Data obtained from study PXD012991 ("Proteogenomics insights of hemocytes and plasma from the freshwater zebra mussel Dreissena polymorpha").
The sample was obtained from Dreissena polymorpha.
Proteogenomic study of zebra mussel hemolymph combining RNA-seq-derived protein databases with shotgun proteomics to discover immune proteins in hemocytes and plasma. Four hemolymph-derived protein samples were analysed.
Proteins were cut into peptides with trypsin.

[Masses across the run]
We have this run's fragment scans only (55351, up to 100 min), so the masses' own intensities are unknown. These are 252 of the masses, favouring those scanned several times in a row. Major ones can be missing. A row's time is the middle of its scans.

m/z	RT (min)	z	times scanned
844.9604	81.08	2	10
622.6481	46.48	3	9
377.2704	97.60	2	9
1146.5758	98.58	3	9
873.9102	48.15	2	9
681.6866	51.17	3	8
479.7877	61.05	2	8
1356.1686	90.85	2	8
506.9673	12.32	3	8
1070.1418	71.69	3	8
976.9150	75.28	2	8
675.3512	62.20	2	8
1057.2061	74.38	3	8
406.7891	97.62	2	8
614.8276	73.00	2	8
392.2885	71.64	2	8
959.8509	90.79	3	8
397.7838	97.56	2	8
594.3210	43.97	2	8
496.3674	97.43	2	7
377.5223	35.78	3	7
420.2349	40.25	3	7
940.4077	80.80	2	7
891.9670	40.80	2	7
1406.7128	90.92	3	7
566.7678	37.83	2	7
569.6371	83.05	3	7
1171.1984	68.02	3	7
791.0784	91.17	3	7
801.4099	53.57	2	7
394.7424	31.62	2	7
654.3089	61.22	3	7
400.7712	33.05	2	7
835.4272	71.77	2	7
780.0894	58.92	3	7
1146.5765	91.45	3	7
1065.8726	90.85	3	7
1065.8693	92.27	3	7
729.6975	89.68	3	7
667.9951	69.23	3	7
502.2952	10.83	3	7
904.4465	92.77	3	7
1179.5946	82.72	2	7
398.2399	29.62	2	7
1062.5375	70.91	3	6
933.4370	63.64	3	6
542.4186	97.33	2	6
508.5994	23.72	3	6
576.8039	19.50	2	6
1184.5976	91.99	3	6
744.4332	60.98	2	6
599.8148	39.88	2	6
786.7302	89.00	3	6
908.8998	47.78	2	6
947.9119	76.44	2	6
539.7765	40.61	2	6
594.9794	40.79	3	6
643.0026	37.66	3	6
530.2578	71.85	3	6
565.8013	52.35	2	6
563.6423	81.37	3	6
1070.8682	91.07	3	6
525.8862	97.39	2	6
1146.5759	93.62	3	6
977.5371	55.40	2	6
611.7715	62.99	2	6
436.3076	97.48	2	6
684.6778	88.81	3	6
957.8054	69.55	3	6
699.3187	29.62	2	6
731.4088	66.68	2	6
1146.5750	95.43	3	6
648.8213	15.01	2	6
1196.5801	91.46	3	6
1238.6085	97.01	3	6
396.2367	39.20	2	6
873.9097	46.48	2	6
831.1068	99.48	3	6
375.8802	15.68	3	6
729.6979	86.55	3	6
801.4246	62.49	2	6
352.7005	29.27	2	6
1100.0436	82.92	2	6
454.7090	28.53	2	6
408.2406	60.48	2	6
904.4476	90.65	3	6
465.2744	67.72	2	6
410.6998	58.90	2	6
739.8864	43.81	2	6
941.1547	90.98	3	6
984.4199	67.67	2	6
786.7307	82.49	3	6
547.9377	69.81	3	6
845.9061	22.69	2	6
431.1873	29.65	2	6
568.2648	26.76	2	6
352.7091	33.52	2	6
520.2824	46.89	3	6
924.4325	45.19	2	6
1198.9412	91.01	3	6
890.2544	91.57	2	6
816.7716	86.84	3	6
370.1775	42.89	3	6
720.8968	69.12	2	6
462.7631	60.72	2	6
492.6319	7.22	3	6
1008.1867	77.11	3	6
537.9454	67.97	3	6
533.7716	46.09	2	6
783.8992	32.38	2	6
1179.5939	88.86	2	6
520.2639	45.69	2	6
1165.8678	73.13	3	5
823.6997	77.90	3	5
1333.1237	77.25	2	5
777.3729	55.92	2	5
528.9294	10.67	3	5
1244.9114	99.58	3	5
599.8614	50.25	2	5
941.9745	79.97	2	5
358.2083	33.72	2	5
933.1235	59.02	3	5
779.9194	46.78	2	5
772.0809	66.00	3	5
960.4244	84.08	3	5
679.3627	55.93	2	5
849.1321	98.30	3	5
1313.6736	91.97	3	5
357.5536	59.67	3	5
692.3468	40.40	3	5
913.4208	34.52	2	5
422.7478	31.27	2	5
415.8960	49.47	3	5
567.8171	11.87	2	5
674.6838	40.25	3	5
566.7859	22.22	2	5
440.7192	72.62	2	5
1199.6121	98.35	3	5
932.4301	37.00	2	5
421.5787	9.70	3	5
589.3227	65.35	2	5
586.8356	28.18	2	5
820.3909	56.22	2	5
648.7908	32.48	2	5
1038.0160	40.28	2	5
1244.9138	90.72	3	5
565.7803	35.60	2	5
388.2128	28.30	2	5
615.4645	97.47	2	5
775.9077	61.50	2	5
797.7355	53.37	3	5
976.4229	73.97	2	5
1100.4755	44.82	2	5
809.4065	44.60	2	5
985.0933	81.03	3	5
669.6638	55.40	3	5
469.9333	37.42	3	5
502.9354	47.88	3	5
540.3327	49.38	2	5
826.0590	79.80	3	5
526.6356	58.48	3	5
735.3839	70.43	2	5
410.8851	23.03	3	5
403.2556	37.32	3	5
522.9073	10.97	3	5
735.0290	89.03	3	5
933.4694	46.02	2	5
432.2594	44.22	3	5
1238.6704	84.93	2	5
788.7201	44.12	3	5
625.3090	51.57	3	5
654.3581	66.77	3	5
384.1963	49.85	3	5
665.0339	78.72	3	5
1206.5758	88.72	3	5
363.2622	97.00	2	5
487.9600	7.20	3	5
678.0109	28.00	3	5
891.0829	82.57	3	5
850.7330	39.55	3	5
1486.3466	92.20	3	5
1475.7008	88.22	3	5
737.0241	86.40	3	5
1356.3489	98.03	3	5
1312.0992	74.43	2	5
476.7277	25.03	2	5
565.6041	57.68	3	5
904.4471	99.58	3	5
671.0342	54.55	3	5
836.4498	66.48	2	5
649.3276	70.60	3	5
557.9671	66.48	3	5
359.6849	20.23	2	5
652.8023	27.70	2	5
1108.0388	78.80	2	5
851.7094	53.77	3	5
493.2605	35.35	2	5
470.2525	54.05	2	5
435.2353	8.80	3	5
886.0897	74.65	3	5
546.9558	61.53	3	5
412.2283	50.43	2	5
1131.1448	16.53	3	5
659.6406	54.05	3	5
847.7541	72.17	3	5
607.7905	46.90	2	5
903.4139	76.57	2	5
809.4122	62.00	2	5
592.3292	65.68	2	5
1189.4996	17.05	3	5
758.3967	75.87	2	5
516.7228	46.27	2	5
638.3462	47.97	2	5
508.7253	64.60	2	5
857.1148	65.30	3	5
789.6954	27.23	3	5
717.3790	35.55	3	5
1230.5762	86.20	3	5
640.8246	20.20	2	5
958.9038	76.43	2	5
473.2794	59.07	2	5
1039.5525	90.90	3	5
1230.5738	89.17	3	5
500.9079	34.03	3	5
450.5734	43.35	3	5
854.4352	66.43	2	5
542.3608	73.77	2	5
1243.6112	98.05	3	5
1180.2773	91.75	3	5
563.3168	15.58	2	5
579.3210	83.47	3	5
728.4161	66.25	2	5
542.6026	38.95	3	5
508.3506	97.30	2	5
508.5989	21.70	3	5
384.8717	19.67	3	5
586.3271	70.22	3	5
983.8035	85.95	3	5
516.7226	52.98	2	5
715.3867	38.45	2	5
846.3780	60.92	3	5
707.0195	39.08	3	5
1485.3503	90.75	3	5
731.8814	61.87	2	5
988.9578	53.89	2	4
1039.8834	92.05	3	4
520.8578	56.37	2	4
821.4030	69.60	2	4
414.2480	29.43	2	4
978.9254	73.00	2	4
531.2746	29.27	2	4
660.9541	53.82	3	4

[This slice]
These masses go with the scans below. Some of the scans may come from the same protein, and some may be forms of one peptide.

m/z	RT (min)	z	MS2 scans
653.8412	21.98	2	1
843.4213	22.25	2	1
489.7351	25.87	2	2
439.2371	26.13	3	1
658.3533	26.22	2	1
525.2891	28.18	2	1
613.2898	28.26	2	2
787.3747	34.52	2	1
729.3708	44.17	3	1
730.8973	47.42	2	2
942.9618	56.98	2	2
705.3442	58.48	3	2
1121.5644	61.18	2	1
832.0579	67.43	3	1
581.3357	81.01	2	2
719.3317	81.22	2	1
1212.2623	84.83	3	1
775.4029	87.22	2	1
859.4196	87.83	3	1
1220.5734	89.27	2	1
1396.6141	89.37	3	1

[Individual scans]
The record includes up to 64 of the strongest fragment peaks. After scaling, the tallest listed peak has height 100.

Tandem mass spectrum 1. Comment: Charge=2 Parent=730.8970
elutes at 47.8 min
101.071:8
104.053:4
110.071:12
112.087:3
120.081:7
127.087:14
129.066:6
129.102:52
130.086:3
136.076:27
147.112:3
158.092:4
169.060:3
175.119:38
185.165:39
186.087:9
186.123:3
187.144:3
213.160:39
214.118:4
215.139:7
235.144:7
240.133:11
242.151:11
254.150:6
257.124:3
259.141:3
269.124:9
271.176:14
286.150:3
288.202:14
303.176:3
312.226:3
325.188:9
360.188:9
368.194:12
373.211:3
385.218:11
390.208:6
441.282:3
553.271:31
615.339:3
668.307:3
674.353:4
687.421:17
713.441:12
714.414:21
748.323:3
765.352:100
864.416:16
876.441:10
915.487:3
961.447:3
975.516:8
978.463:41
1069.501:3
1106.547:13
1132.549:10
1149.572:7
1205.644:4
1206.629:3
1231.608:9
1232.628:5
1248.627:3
Top candidate: VIVK[+43.0058]NVPDYSAGR
Confidence: fairly confident
What each peak is: 175.119: y1, 303.176: y3, 390.208: y4, 553.271: y5, 668.307: y6, 765.352: y7, 864.416: y8, 978.463: y9, 1149.572: y10, 1248.627: y11, 213.160: b2, 312.226: b3, 615.339: b11(2+), 158.092: y1-17, 286.150: y3-17, 748.323: y7-17, 961.447: y9-17, 1132.549: y10-17, 1231.608: y11-17, 185.165: a2, 101.071: internal-AG-28, 129.066: internal-AG, 186.123: internal-NV-28, 214.118: internal-NV, 271.176: internal-VK[+43.0058], 385.218: internal-VK[+43.0058]N, 112.087: immonium R-17, 136.076: immonium Y

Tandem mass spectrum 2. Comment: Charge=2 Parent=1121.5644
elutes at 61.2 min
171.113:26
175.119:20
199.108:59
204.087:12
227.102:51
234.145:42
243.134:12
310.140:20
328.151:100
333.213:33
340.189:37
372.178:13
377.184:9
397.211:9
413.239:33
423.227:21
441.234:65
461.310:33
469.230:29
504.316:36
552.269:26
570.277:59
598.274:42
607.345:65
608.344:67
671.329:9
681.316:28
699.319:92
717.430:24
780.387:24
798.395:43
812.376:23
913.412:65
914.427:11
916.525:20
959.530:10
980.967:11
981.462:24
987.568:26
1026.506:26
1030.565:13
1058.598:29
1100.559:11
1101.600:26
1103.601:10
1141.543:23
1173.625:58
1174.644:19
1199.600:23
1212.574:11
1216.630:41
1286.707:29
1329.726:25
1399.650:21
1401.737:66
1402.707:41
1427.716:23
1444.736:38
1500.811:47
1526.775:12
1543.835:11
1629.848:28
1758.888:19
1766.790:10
Top candidate: TPELEEVDIDAANQNVK[+43.0058]VSK
Confidence: fairly confident
What each peak is: 234.145: y2, 333.213: y3, 504.316: y4, 717.430: y6, 959.530: y8, 1030.565: y9, 1101.600: y10, 1216.630: y11, 1329.726: y12, 1444.736: y13, 1543.835: y14, 199.108: b2, 328.151: b3, 441.234: b4, 570.277: b5, 699.319: b6, 798.395: b7, 913.412: b8, 1026.506: b9, 1141.543: b10, 1212.574: b11, 1199.600: y11-17, 1427.716: y13-17, 1526.775: y14-17, 310.140: b3-18, 423.227: b4-18, 552.269: b5-18, 681.316: b6-18, 780.387: b7-18, 171.113: a2, 413.239: a4, 671.329: a6, 227.102: internal-PE, 243.134: internal-EL, 340.189: internal-PEL, 372.178: internal-ELE, 469.230: internal-PELE, 598.274: internal-PELEE

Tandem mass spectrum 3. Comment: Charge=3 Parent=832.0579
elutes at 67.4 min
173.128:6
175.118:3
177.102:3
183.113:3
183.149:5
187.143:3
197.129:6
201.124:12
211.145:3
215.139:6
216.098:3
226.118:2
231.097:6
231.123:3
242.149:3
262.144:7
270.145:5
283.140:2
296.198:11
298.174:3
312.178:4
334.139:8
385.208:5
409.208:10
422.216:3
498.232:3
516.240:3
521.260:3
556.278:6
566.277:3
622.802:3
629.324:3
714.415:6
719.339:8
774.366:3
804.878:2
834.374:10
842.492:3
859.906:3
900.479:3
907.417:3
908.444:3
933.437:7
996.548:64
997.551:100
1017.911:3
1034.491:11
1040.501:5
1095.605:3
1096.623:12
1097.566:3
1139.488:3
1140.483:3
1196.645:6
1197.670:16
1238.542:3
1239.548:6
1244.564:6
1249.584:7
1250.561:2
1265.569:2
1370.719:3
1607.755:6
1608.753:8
Top candidate: unidentified

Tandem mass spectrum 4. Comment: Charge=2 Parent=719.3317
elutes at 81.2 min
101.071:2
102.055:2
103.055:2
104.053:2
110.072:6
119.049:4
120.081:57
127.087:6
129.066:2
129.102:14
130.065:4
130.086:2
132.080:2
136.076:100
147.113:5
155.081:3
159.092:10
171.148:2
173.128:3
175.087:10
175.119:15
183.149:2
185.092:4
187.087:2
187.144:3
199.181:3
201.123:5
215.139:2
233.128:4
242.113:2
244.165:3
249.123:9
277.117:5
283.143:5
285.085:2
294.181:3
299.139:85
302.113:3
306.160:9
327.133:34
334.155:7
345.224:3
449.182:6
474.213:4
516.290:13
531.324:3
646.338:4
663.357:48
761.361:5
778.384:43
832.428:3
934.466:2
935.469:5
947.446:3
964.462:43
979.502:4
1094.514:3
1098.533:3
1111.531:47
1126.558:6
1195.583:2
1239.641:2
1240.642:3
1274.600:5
Top candidate: YYFWDFGNGLR
Confidence: confident
What each peak is: 175.119: y1, 345.224: y3, 516.290: y5, 663.357: y6, 778.384: y7, 964.462: y8, 1111.531: y9, 1274.600: y10, 327.133: b2, 761.361: y7-17, 1094.514: y9-17, 299.139: a2, 302.113: internal-WD, 306.160: internal-FW-28, 334.155: internal-FW, 449.182: internal-FWD, 120.081: immonium F, 136.076: immonium Y, 159.092: immonium W

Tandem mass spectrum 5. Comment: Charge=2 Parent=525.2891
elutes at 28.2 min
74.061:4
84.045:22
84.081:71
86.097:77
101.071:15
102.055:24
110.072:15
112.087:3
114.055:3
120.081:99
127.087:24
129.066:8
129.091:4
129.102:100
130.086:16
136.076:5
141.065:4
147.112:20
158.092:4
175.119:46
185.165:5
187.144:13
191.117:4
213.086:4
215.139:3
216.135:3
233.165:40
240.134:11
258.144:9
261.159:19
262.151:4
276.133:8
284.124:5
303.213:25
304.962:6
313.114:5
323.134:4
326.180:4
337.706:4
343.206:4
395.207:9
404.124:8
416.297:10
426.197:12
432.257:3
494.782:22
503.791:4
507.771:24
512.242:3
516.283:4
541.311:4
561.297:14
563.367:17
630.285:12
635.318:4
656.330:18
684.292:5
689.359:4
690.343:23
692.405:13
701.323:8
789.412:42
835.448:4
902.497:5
Top candidate: FLVEEEKR
Confidence: fairly confident
What each peak is: 175.119: y1, 303.213: y2, 432.257: y3, 561.297: y4, 690.343: y5, 789.412: y6, 395.207: y6(2+), 902.497: y7, 261.159: b2, 158.092: y1-17, 233.165: a2, 516.283: p-18(2+), 240.134: internal-EK-18, 258.144: internal-EK, 84.045: immonium E-18, 84.081: immonium K-17, 86.097: immonium L/I, 102.055: immonium E, 112.087: immonium R-17, 120.081: immonium F

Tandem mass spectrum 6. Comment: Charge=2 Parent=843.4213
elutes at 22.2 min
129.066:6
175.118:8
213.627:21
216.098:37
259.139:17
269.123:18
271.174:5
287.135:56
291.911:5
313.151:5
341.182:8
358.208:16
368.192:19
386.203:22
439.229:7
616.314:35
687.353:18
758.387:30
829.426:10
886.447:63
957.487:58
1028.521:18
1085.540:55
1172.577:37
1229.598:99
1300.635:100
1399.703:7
Top candidate: SAGAVAGSGAAGAAAGQQQR
Confidence: confident
What each peak is: 175.118: y1, 616.314: y5, 687.353: y6, 758.387: y7, 829.426: y8, 886.447: y9, 957.487: y10, 1028.521: y11, 1085.540: y12, 1172.577: y13, 1229.598: y14, 1300.635: y15, 1399.703: y16, 216.098: b3, 287.135: b4, 386.203: b5, 269.123: b4-18, 368.192: b5-18, 439.229: b6-18, 259.139: a4, 358.208: a5, 129.066: internal-AG

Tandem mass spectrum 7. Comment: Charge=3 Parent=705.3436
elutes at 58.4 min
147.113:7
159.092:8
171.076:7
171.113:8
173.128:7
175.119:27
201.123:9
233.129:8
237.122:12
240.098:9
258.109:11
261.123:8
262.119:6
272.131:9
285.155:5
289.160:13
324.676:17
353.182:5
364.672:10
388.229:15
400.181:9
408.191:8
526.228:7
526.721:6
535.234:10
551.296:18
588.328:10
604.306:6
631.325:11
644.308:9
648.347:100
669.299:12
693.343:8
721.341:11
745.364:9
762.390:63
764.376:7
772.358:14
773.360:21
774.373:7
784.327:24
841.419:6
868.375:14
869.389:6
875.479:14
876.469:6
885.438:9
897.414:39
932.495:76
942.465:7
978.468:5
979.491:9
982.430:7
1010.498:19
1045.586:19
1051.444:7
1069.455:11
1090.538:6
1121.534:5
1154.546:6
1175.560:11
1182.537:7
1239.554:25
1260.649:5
Top candidate: none found

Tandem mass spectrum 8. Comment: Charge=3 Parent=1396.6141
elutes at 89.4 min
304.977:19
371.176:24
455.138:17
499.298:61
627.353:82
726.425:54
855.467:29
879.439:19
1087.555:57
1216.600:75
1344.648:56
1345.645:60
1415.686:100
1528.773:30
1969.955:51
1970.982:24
Top candidate: EQN[+0.9840]GIDGTAC[+57.0215]NDC[+57.0215]LTIM[+15.9949]FC[+57.0215]PLC[+57.0215]ALAQETMEVQNIPR with an M+1 precursor
Confidence: leaning
Runners-up: EQNGIDGTAC[+57.0215]N[+0.9840]DC[+57.0215]LTIM[+15.9949]FC[+57.0215]PLC[+57.0215]ALAQETMEVQNIPR with an M+1 precursor (doubtful)
What each peak is, taking the likeliest candidate: 499.298: y4, 627.353: y5, 726.425: y6, 855.467: y7, 1087.555: y9, 1216.600: y10, 1344.648: y11, 1415.686: y12, 1528.773: y13, 1969.955: y17, 371.176: internal-C[+57.0215]PL, 455.138: internal-M[+15.9949]FC[+57.0215], 1345.645: y11+i

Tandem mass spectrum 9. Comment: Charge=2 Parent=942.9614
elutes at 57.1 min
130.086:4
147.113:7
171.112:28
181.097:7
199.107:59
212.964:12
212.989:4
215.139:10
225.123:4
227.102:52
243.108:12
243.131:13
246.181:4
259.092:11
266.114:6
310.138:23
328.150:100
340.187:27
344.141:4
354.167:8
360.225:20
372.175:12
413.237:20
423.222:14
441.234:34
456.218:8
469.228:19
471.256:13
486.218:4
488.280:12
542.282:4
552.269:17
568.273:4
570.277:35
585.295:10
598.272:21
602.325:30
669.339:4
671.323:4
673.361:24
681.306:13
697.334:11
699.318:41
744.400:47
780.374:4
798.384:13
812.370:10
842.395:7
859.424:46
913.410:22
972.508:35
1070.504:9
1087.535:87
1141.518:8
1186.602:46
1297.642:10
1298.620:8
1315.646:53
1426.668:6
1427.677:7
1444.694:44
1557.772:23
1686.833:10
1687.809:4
Against scan 2, the neutral mass is about 357.21 Da lighter. Recurring here: scan 2's b2, b3, b4, b5, b6, b7, b8 and b10. Moved by the same mass: that scan's y4 to 147.113 (y1 here), y6 to 360.225 (y3 here), y8 to 602.325 (y5 here), y9 to 673.361 (y6 here), y10 to 744.400 (y7 here).
Top candidate: TPELEEVDIDAANQNVK
Confidence: confident
What each peak is: 147.113: y1, 246.181: y2, 360.225: y3, 488.280: y4, 602.325: y5, 673.361: y6, 744.400: y7, 859.424: y8, 972.508: y9, 1087.535: y10, 1186.602: y11, 1315.646: y12, 1444.694: y13, 1557.772: y14, 199.107: b2, 328.150: b3, 441.234: b4, 570.277: b5, 699.318: b6, 798.384: b7, 913.410: b8, 1141.518: b10, 130.086: y1-17, 471.256: y4-17, 585.295: y5-17, 842.395: y8-17, 1070.504: y10-17, 1297.642: y12-18, 1298.620: y12-17, 1426.668: y13-18, 181.097: b2-18, 310.138: b3-18, 423.222: b4-18, 552.269: b5-18, 681.306: b6-18, 780.374: b7-18, 171.112: a2, 413.237: a4, 542.282: a5, 671.323: a6, 227.102: internal-PE, 243.108: internal-NQ, 259.092: internal-EE, 340.187: internal-PEL, 354.167: internal-ELE-18, 372.175: internal-ELE, 456.218: internal-NQNV, 469.228: internal-PELE, 598.272: internal-PELEE, 697.334: internal-PELEEV, 1427.677: y13-18+i

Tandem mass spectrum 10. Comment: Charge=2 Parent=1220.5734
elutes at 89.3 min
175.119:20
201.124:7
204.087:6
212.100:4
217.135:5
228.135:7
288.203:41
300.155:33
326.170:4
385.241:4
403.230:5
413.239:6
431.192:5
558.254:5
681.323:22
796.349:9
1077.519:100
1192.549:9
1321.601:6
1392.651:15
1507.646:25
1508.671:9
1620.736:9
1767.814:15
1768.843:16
Top candidate: ALDLMQFIDAEDPAIDYDDIR with an M+1 precursor
Confidence: confident
What each peak is: 175.119: y1, 288.203: y2, 403.230: y3, 681.323: y5, 796.349: y6, 1077.519: y9, 1192.549: y10, 1321.601: y11, 1392.651: y12, 1507.646: y13, 1620.736: y14, 1767.814: y15, 300.155: b3, 413.239: b4

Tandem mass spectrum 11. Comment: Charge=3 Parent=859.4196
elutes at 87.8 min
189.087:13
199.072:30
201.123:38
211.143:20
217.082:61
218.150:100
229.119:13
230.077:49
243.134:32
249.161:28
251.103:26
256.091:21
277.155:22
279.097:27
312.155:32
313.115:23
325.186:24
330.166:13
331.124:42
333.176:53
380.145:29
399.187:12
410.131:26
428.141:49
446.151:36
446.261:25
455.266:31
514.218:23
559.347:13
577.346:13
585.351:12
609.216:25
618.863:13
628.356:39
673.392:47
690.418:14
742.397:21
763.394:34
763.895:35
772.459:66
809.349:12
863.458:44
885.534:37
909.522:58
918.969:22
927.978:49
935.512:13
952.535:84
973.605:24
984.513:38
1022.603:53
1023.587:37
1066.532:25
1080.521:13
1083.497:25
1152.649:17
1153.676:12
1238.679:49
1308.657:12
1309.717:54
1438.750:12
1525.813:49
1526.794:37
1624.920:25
Top candidate: GGDTDYLESLSEASEHIVNLLDAK
Confidence: confident
What each peak is: 218.150: y2, 333.176: y3, 446.261: y4, 559.347: y5, 673.392: y6, 772.459: y7, 885.534: y8, 1022.603: y9, 1238.679: y11, 1309.717: y12, 1438.750: y13, 1525.813: y14, 763.394: y14(2+), 863.458: y16(2+), 927.978: y17(2+), 984.513: y18(2+), 230.077: b3, 331.124: b4, 446.151: b5, 609.216: b6, 201.123: y2-17, 918.969: y17-18(2+), 313.115: b4-18, 428.141: b5-18, 189.087: internal-DT-28, 199.072: internal-DT-18, 217.082: internal-DT, 229.119: internal-LD, 243.134: internal-LE, 249.161: internal-YL-28, 251.103: internal-DY-28, 277.155: internal-YL, 279.097: internal-DY, 312.155: internal-LES-18, 330.166: internal-LES, 380.145: internal-TDY, 763.895: y14(2+)+i

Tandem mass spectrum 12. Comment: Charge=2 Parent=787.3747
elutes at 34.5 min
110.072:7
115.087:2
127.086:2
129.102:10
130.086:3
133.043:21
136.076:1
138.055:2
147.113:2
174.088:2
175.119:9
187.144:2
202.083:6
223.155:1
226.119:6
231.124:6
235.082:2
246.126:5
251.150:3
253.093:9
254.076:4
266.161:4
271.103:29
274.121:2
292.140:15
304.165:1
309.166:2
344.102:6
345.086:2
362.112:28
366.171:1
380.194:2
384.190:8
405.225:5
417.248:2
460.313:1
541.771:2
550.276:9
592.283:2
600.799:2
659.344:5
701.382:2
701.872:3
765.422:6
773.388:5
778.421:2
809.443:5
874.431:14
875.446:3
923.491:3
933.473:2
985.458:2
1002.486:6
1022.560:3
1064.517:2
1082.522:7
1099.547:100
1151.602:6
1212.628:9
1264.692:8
Top candidate: NSC[+57.0215]LPQTNGGQLER
Confidence: confident
What each peak is: 175.119: y1, 304.165: y2, 417.248: y3, 659.344: y6, 773.388: y7, 874.431: y8, 1002.486: y9, 1099.547: y10, 550.276: y10(2+), 1212.628: y11, 202.083: b2, 362.112: b3, 985.458: y9-17, 1082.522: y10-17, 541.771: y10-17(2+), 344.102: b3-18, 345.086: b3-17, 174.088: a2, 226.119: internal-PQ, 246.126: internal-C[+57.0215]L-28, 274.121: internal-C[+57.0215]L, 133.043: immonium C(cam)

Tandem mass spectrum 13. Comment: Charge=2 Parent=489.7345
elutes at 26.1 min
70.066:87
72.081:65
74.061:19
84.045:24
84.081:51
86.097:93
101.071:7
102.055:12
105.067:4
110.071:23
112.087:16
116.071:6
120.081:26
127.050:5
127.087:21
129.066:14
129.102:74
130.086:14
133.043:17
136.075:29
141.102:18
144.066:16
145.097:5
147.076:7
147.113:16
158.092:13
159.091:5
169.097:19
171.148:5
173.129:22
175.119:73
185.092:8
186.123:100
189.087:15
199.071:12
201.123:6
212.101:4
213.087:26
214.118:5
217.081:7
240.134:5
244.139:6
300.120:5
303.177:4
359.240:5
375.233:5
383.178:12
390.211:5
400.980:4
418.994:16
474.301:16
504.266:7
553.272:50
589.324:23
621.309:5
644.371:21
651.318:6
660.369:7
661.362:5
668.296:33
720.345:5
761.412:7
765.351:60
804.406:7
Compared with scan 1, this peptide measures about 482.33 Da lighter. The peaks in common include scan 1's y1, y3, y4, y5, y6 and y7.
Top candidate: NVPDYSAGR
Confidence: confident
What each peak is: 175.119: y1, 303.177: y3, 390.211: y4, 553.272: y5, 668.296: y6, 765.351: y7, 383.178: y7(2+), 214.118: b2, 158.092: y1-17, 186.123: a2, 101.071: internal-AG-28, 129.066: internal-AG, 185.092: internal-PD-28, 213.087: internal-PD, 70.066: immonium P, 72.081: immonium V, 112.087: immonium R-17, 136.075: immonium Y

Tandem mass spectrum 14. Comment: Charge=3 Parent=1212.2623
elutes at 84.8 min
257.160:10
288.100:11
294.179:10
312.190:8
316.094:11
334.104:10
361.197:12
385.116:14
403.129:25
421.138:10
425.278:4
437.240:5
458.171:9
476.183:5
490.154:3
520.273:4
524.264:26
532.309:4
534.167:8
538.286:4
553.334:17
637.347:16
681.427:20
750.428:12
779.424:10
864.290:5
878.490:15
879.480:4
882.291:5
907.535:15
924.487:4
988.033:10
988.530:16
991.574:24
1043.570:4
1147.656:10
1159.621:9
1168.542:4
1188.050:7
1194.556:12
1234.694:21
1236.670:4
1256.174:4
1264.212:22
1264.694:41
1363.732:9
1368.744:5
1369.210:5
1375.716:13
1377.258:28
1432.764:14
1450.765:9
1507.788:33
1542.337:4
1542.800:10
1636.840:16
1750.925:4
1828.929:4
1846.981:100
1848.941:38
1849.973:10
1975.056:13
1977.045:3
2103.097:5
Top candidate: DMSSMSDQPEPLTLQKPIEGSESGVLQLIYWR
Confidence: confident
What each peak is: 361.197: y2, 524.264: y3, 637.347: y4, 750.428: y5, 878.490: y6, 991.574: y7, 1147.656: y9, 1234.694: y10, 1363.732: y11, 1450.765: y12, 1507.788: y13, 1636.840: y14, 1846.981: y16, 1975.056: y17, 988.033: y17(2+), 2103.097: y18, 1264.212: y22(2+), 1377.258: y24(2+), 1542.337: y27(2+), 334.104: b3, 421.138: b4, 882.291: b8, 1432.764: y12-18, 1828.929: y16-18, 1043.570: y18-17(2+), 1368.744: y24-17(2+), 316.094: b3-18, 403.129: b4-18, 534.167: b5-18, 864.290: b8-18, 257.160: internal-QK, 294.179: internal-PLT-18, 312.190: internal-PLT, 425.278: internal-PLTL, 437.240: internal-PEPL, 538.286: internal-PEPLT, 553.334: internal-PLTLQ, 681.427: internal-PLTLQK, 988.530: y17(2+)+i

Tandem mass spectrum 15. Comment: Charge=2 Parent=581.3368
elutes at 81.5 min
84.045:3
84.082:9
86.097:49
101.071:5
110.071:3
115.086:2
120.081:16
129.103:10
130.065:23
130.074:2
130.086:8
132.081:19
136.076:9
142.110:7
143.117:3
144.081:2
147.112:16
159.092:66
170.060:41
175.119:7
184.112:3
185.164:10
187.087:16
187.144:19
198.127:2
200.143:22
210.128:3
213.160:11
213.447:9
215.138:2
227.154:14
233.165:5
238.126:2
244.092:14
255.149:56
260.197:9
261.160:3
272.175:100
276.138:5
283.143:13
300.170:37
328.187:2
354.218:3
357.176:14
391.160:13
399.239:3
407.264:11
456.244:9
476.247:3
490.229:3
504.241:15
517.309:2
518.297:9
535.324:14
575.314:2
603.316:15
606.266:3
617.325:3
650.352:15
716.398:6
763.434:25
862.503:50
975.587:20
Top candidate: WLVIDQFIK
Confidence: confident
What each peak is: 147.112: y1, 260.197: y2, 407.264: y3, 535.324: y4, 650.352: y5, 763.434: y6, 862.503: y7, 975.587: y8, 300.170: b2, 399.239: b3, 129.103: y1-18, 130.086: y1-17, 517.309: y4-18, 518.297: y4-17, 272.175: a2, 185.164: internal-LV-28, 213.160: internal-LV, 233.165: internal-FI-28, 244.092: internal-DQ, 261.160: internal-FI, 328.187: internal-VID, 357.176: internal-IDQ, 391.160: internal-DQF, 456.244: internal-VIDQ, 504.241: internal-IDQF, 84.045: immonium Q-17, 84.082: immonium K-17, 86.097: immonium L/I, 101.071: immonium Q, 120.081: immonium F, 159.092: immonium W

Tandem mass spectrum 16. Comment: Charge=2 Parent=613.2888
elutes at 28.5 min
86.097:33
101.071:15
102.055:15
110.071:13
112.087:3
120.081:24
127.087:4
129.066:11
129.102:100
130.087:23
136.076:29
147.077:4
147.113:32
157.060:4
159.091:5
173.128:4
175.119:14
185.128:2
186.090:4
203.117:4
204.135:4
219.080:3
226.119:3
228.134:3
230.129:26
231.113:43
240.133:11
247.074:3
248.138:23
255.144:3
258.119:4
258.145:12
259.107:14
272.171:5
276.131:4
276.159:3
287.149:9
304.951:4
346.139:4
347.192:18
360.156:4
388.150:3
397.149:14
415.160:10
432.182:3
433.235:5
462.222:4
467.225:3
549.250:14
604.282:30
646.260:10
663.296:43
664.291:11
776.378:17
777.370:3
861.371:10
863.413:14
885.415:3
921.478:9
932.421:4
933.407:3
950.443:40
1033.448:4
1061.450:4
Top candidate: QFSSINSDAEK
Confidence: confident
What each peak is: 147.113: y1, 276.159: y2, 347.192: y3, 462.222: y4, 549.250: y5, 663.296: y6, 776.378: y7, 863.413: y8, 950.443: y9, 276.131: b2, 129.102: y1-18, 130.087: y1-17, 258.145: y2-18, 646.260: y6-17, 258.119: b2-18, 259.107: b2-17, 346.139: b3-17, 432.182: b4-18, 861.371: b8-18, 932.421: b9-18, 933.407: b9-17, 1061.450: b10-18, 101.071: a1, 248.138: a2, 604.282: p-18(2+), 228.134: internal-IN, 86.097: immonium L/I, 102.055: immonium E, 120.081: immonium F

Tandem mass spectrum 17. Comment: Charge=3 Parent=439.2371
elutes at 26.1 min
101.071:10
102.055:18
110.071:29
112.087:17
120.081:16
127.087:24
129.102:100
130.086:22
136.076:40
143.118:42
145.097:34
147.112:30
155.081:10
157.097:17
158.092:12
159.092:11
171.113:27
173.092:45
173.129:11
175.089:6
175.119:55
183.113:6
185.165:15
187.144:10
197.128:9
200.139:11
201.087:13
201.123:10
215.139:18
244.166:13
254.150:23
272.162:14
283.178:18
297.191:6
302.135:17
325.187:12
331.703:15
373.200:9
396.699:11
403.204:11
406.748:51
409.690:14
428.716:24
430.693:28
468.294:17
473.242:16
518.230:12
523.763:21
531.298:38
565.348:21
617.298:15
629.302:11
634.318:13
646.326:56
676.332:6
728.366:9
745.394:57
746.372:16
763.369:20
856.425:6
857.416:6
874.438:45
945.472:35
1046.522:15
Top candidate: VGLTAEVDNNRK
Confidence: confident
What each peak is: 147.112: y1, 531.298: y4, 646.326: y5, 745.394: y6, 373.200: y6(2+), 874.438: y7, 945.472: y8, 473.242: y8(2+), 1046.522: y9, 523.763: y9(2+), 157.097: b2, 130.086: y1-17, 629.302: y5-17, 728.366: y6-17, 856.425: y7-18, 857.416: y7-17, 428.716: y7-18(2+), 129.102: a2, 254.150: internal-GLT-18, 272.162: internal-GLT, 302.135: internal-TAE, 102.055: immonium E, 112.087: immonium R-17

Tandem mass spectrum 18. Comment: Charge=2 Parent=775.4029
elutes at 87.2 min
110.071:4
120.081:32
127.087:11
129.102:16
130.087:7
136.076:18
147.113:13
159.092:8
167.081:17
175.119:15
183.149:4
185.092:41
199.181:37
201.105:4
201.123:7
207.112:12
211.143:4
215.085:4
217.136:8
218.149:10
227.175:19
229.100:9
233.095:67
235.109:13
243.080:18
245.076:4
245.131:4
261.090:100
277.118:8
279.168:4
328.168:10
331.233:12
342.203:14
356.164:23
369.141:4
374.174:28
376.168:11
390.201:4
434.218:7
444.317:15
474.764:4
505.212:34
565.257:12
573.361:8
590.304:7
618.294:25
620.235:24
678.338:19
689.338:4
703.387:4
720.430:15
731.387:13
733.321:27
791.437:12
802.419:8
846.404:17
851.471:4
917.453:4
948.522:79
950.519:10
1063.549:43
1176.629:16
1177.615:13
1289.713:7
Top candidate: EMLIDPMFEILAK
Confidence: confident
What each peak is: 147.113: y1, 218.149: y2, 331.233: y3, 444.317: y4, 573.361: y5, 720.430: y6, 851.471: y7, 948.522: y8, 474.764: y8(2+), 1063.549: y9, 1176.629: y10, 1289.713: y11, 261.090: b2, 374.174: b3, 129.102: y1-18, 130.087: y1-17, 201.123: y2-17, 243.080: b2-18, 356.164: b3-18, 233.095: a2, 199.181: internal-LI-28, 201.105: internal-PM-28, 217.136: internal-ML-28, 227.175: internal-LI, 229.100: internal-PM, 245.131: internal-ML, 277.118: internal-FE, 342.203: internal-LID, 376.168: internal-PMF, 390.201: internal-FEI, 505.212: internal-PMFE, 618.294: internal-PMFEI, 120.081: immonium F

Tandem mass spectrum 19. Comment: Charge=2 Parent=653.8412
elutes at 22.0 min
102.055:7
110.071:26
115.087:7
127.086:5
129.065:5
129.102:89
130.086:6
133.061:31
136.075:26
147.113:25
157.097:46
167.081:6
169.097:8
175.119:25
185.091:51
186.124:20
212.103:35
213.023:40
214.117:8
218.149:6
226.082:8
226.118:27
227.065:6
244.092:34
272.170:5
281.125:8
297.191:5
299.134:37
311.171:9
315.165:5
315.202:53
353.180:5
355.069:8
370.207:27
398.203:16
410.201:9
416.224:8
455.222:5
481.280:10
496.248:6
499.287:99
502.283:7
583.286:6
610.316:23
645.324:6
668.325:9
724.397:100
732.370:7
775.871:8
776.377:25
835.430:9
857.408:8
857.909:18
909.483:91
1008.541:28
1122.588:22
Top candidate: SPNVGQPQPSPAK
Confidence: confident
What each peak is: 147.113: y1, 218.149: y2, 315.202: y3, 499.287: y5, 724.397: y7, 909.483: y9, 1008.541: y10, 1122.588: y11, 185.091: b2, 299.134: b3, 398.203: b4, 455.222: b5, 583.286: b6, 129.102: y1-18, 130.086: y1-17, 297.191: y3-18, 481.280: y5-18, 835.430: y8-17, 167.081: b2-18, 281.125: b3-18, 157.097: a2, 370.207: a4, 645.324: p-17(2+), 169.097: internal-PA, 186.124: internal-NV-28, 212.103: internal-PN, 214.117: internal-NV, 226.118: internal-QP, 311.171: internal-PNV, 353.180: internal-PSPA, 410.201: internal-PQPS, 496.248: internal-PNVGQ

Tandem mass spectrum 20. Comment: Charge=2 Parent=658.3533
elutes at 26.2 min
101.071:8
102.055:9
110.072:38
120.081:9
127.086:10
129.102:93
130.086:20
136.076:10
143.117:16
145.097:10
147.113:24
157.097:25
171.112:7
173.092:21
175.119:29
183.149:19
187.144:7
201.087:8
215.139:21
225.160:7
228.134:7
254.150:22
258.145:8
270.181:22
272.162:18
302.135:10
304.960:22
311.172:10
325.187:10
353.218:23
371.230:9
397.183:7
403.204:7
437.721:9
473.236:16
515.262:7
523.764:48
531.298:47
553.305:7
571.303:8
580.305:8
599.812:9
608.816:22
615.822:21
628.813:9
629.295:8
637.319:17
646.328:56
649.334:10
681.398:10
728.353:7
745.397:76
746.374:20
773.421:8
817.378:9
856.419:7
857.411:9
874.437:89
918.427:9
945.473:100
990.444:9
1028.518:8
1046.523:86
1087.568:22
The same neutral mass as scan 17, in a different charge state and at about the same time. Recurring here: that scan's y4, y5, y6, y7, y8, y8(2+), y9 and y9(2+).
Top candidate: VGLTAEVDNNRK
Confidence: confident
What each peak is: 147.113: y1, 531.298: y4, 646.328: y5, 745.397: y6, 874.437: y7, 437.721: y7(2+), 945.473: y8, 473.236: y8(2+), 1046.523: y9, 523.764: y9(2+), 580.305: y10(2+), 608.816: y11(2+), 157.097: b2, 270.181: b3, 371.230: b4, 571.303: b6, 130.086: y1-17, 629.295: y5-17, 856.419: y7-18, 857.411: y7-17, 1028.518: y9-18, 599.812: y11-18(2+), 353.218: b4-18, 129.102: a2, 143.117: internal-GL-28, 145.097: internal-TA-28, 171.112: internal-GL, 173.092: internal-TA, 187.144: internal-LT-28, 201.087: internal-AE, 215.139: internal-LT, 254.150: internal-GLT-18, 272.162: internal-GLT, 302.135: internal-TAE, 102.055: immonium E

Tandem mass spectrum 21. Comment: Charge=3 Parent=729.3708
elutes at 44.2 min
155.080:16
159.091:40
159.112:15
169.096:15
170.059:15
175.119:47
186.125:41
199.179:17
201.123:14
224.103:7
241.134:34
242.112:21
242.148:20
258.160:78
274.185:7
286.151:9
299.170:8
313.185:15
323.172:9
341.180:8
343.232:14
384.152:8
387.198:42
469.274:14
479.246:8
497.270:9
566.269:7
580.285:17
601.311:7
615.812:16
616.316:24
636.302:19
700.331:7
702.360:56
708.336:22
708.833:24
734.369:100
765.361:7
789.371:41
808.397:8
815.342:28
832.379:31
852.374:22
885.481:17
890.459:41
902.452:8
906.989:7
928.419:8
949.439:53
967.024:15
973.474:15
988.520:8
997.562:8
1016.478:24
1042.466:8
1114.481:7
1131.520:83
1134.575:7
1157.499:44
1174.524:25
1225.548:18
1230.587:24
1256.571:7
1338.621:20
Top candidate: IQGVGQHKIEFPSEYSPNR
Confidence: confident
What each peak is: 175.119: y1, 636.302: y5, 765.361: y6, 852.374: y7, 949.439: y8, 1225.548: y10, 1338.621: y11, 242.148: b2, 299.170: b3, 702.360: b7-18

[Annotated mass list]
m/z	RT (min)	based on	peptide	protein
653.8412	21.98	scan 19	SPNVGQPQPSPAK	C2 domain-containing protein (A0A9D4M0X9)
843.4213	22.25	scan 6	SAGAVAGSGAAGAAAGQQQR	C2 domain-containing protein (A0A9D4M0X9)
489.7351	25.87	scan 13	NVPDYSAGR	Signal peptidase complex subunit 3 (A0A9D4KNK7)
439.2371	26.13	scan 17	VGLTAEVDNNRK	Uncharacterized protein (A0A9D4RFA4)
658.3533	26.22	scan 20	VGLTAEVDNNRK	Uncharacterized protein (A0A9D4RFA4)
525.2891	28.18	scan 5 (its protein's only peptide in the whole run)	FLVEEEKR	Serine-threonine/tyrosine-protein kinase catalytic domain-containing protein (A0A9D3Y9Y6) (rests on one peptide)
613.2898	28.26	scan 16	QFSSINSDAEK	Caprin-1 dimerization domain-containing protein (A0A9D4N0E9)
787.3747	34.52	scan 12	NSC[+57.0215]LPQTNGGQLER	G-protein coupled receptors family 1 profile domain-containing protein (A0A9D4GN88)
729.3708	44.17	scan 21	IQGVGQHKIEFPSEYSPNR	Signal peptidase complex subunit 3 (A0A9D4KNK7)
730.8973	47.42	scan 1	VIVK[+43.0058]NVPDYSAGR	Signal peptidase complex subunit 3 (A0A9D4KNK7)
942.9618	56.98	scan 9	TPELEEVDIDAANQNVK	Uncharacterized protein (A0A9D4RFA4)
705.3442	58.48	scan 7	no label	-
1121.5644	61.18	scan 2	TPELEEVDIDAANQNVK[+43.0058]VSK	Uncharacterized protein (A0A9D4RFA4)
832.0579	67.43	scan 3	no label	-
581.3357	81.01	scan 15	WLVIDQFIK	C2 domain-containing protein (A0A9D4M0X9)
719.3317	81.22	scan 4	YYFWDFGNGLR	Signal peptidase complex subunit 3 (A0A9D4KNK7)
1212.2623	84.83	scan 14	DMSSMSDQPEPLTLQKPIEGSESGVLQLIYWR	Reticulon-like protein (A0A9D4L6V8)
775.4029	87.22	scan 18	EMLIDPMFEILAK	G-protein coupled receptors family 1 profile domain-containing protein (A0A9D4GN88)
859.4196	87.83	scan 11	GGDTDYLESLSEASEHIVNLLDAK	Caprin-1 dimerization domain-containing protein (A0A9D4N0E9)
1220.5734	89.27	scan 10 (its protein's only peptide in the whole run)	ALDLMQFIDAEDPAIDYDDIR with an M+1 precursor	Nucleoporin Nup133/Nup155-like C-terminal domain-containing protein (A0A9D4R583) (rests on one peptide)
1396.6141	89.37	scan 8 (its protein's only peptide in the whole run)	EQN[+0.9840]GIDGTAC[+57.0215]NDC[+57.0215]LTIM[+15.9949]FC[+57.0215]PLC[+57.0215]ALAQETMEVQNIPR with an M+1 precursor (uncertain)	Uncharacterized protein (A0A9D4I9V3) (rests on one peptide)

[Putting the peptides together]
- Scans 1, 4, 13 and 21: 4 peptides of Signal peptidase complex subunit 3 (DPMN_116223, A0A9D4KNK7). These scans cover residues 46-58, 141-151 and 174-192 of its 194 residues.
- Scans 2, 9, 17 and 20: 3 peptides of Uncharacterized protein (DPMN_027211, A0A9D4RFA4). These scans cover residues 84-103 and 117-128 of its 147 residues.
- Scans 6, 15 and 19: 3 peptides of C2 domain-containing protein (DPMN_030489, A0A9D4M0X9). These scans cover residues 156-188 and 527-535 of its 665 residues.
- Scans 11 and 16: 2 peptides of Caprin-1 dimerization domain-containing protein (DPMN_009859, A0A9D4N0E9). These scans cover residues 187-197 and 270-293 of its 733 residues.
- Scans 12 and 18: 2 peptides of G-protein coupled receptors family 1 profile domain-containing protein (DPMN_120222, A0A9D4GN88). These scans cover residues 467-479 and 518-531 of its 563 residues.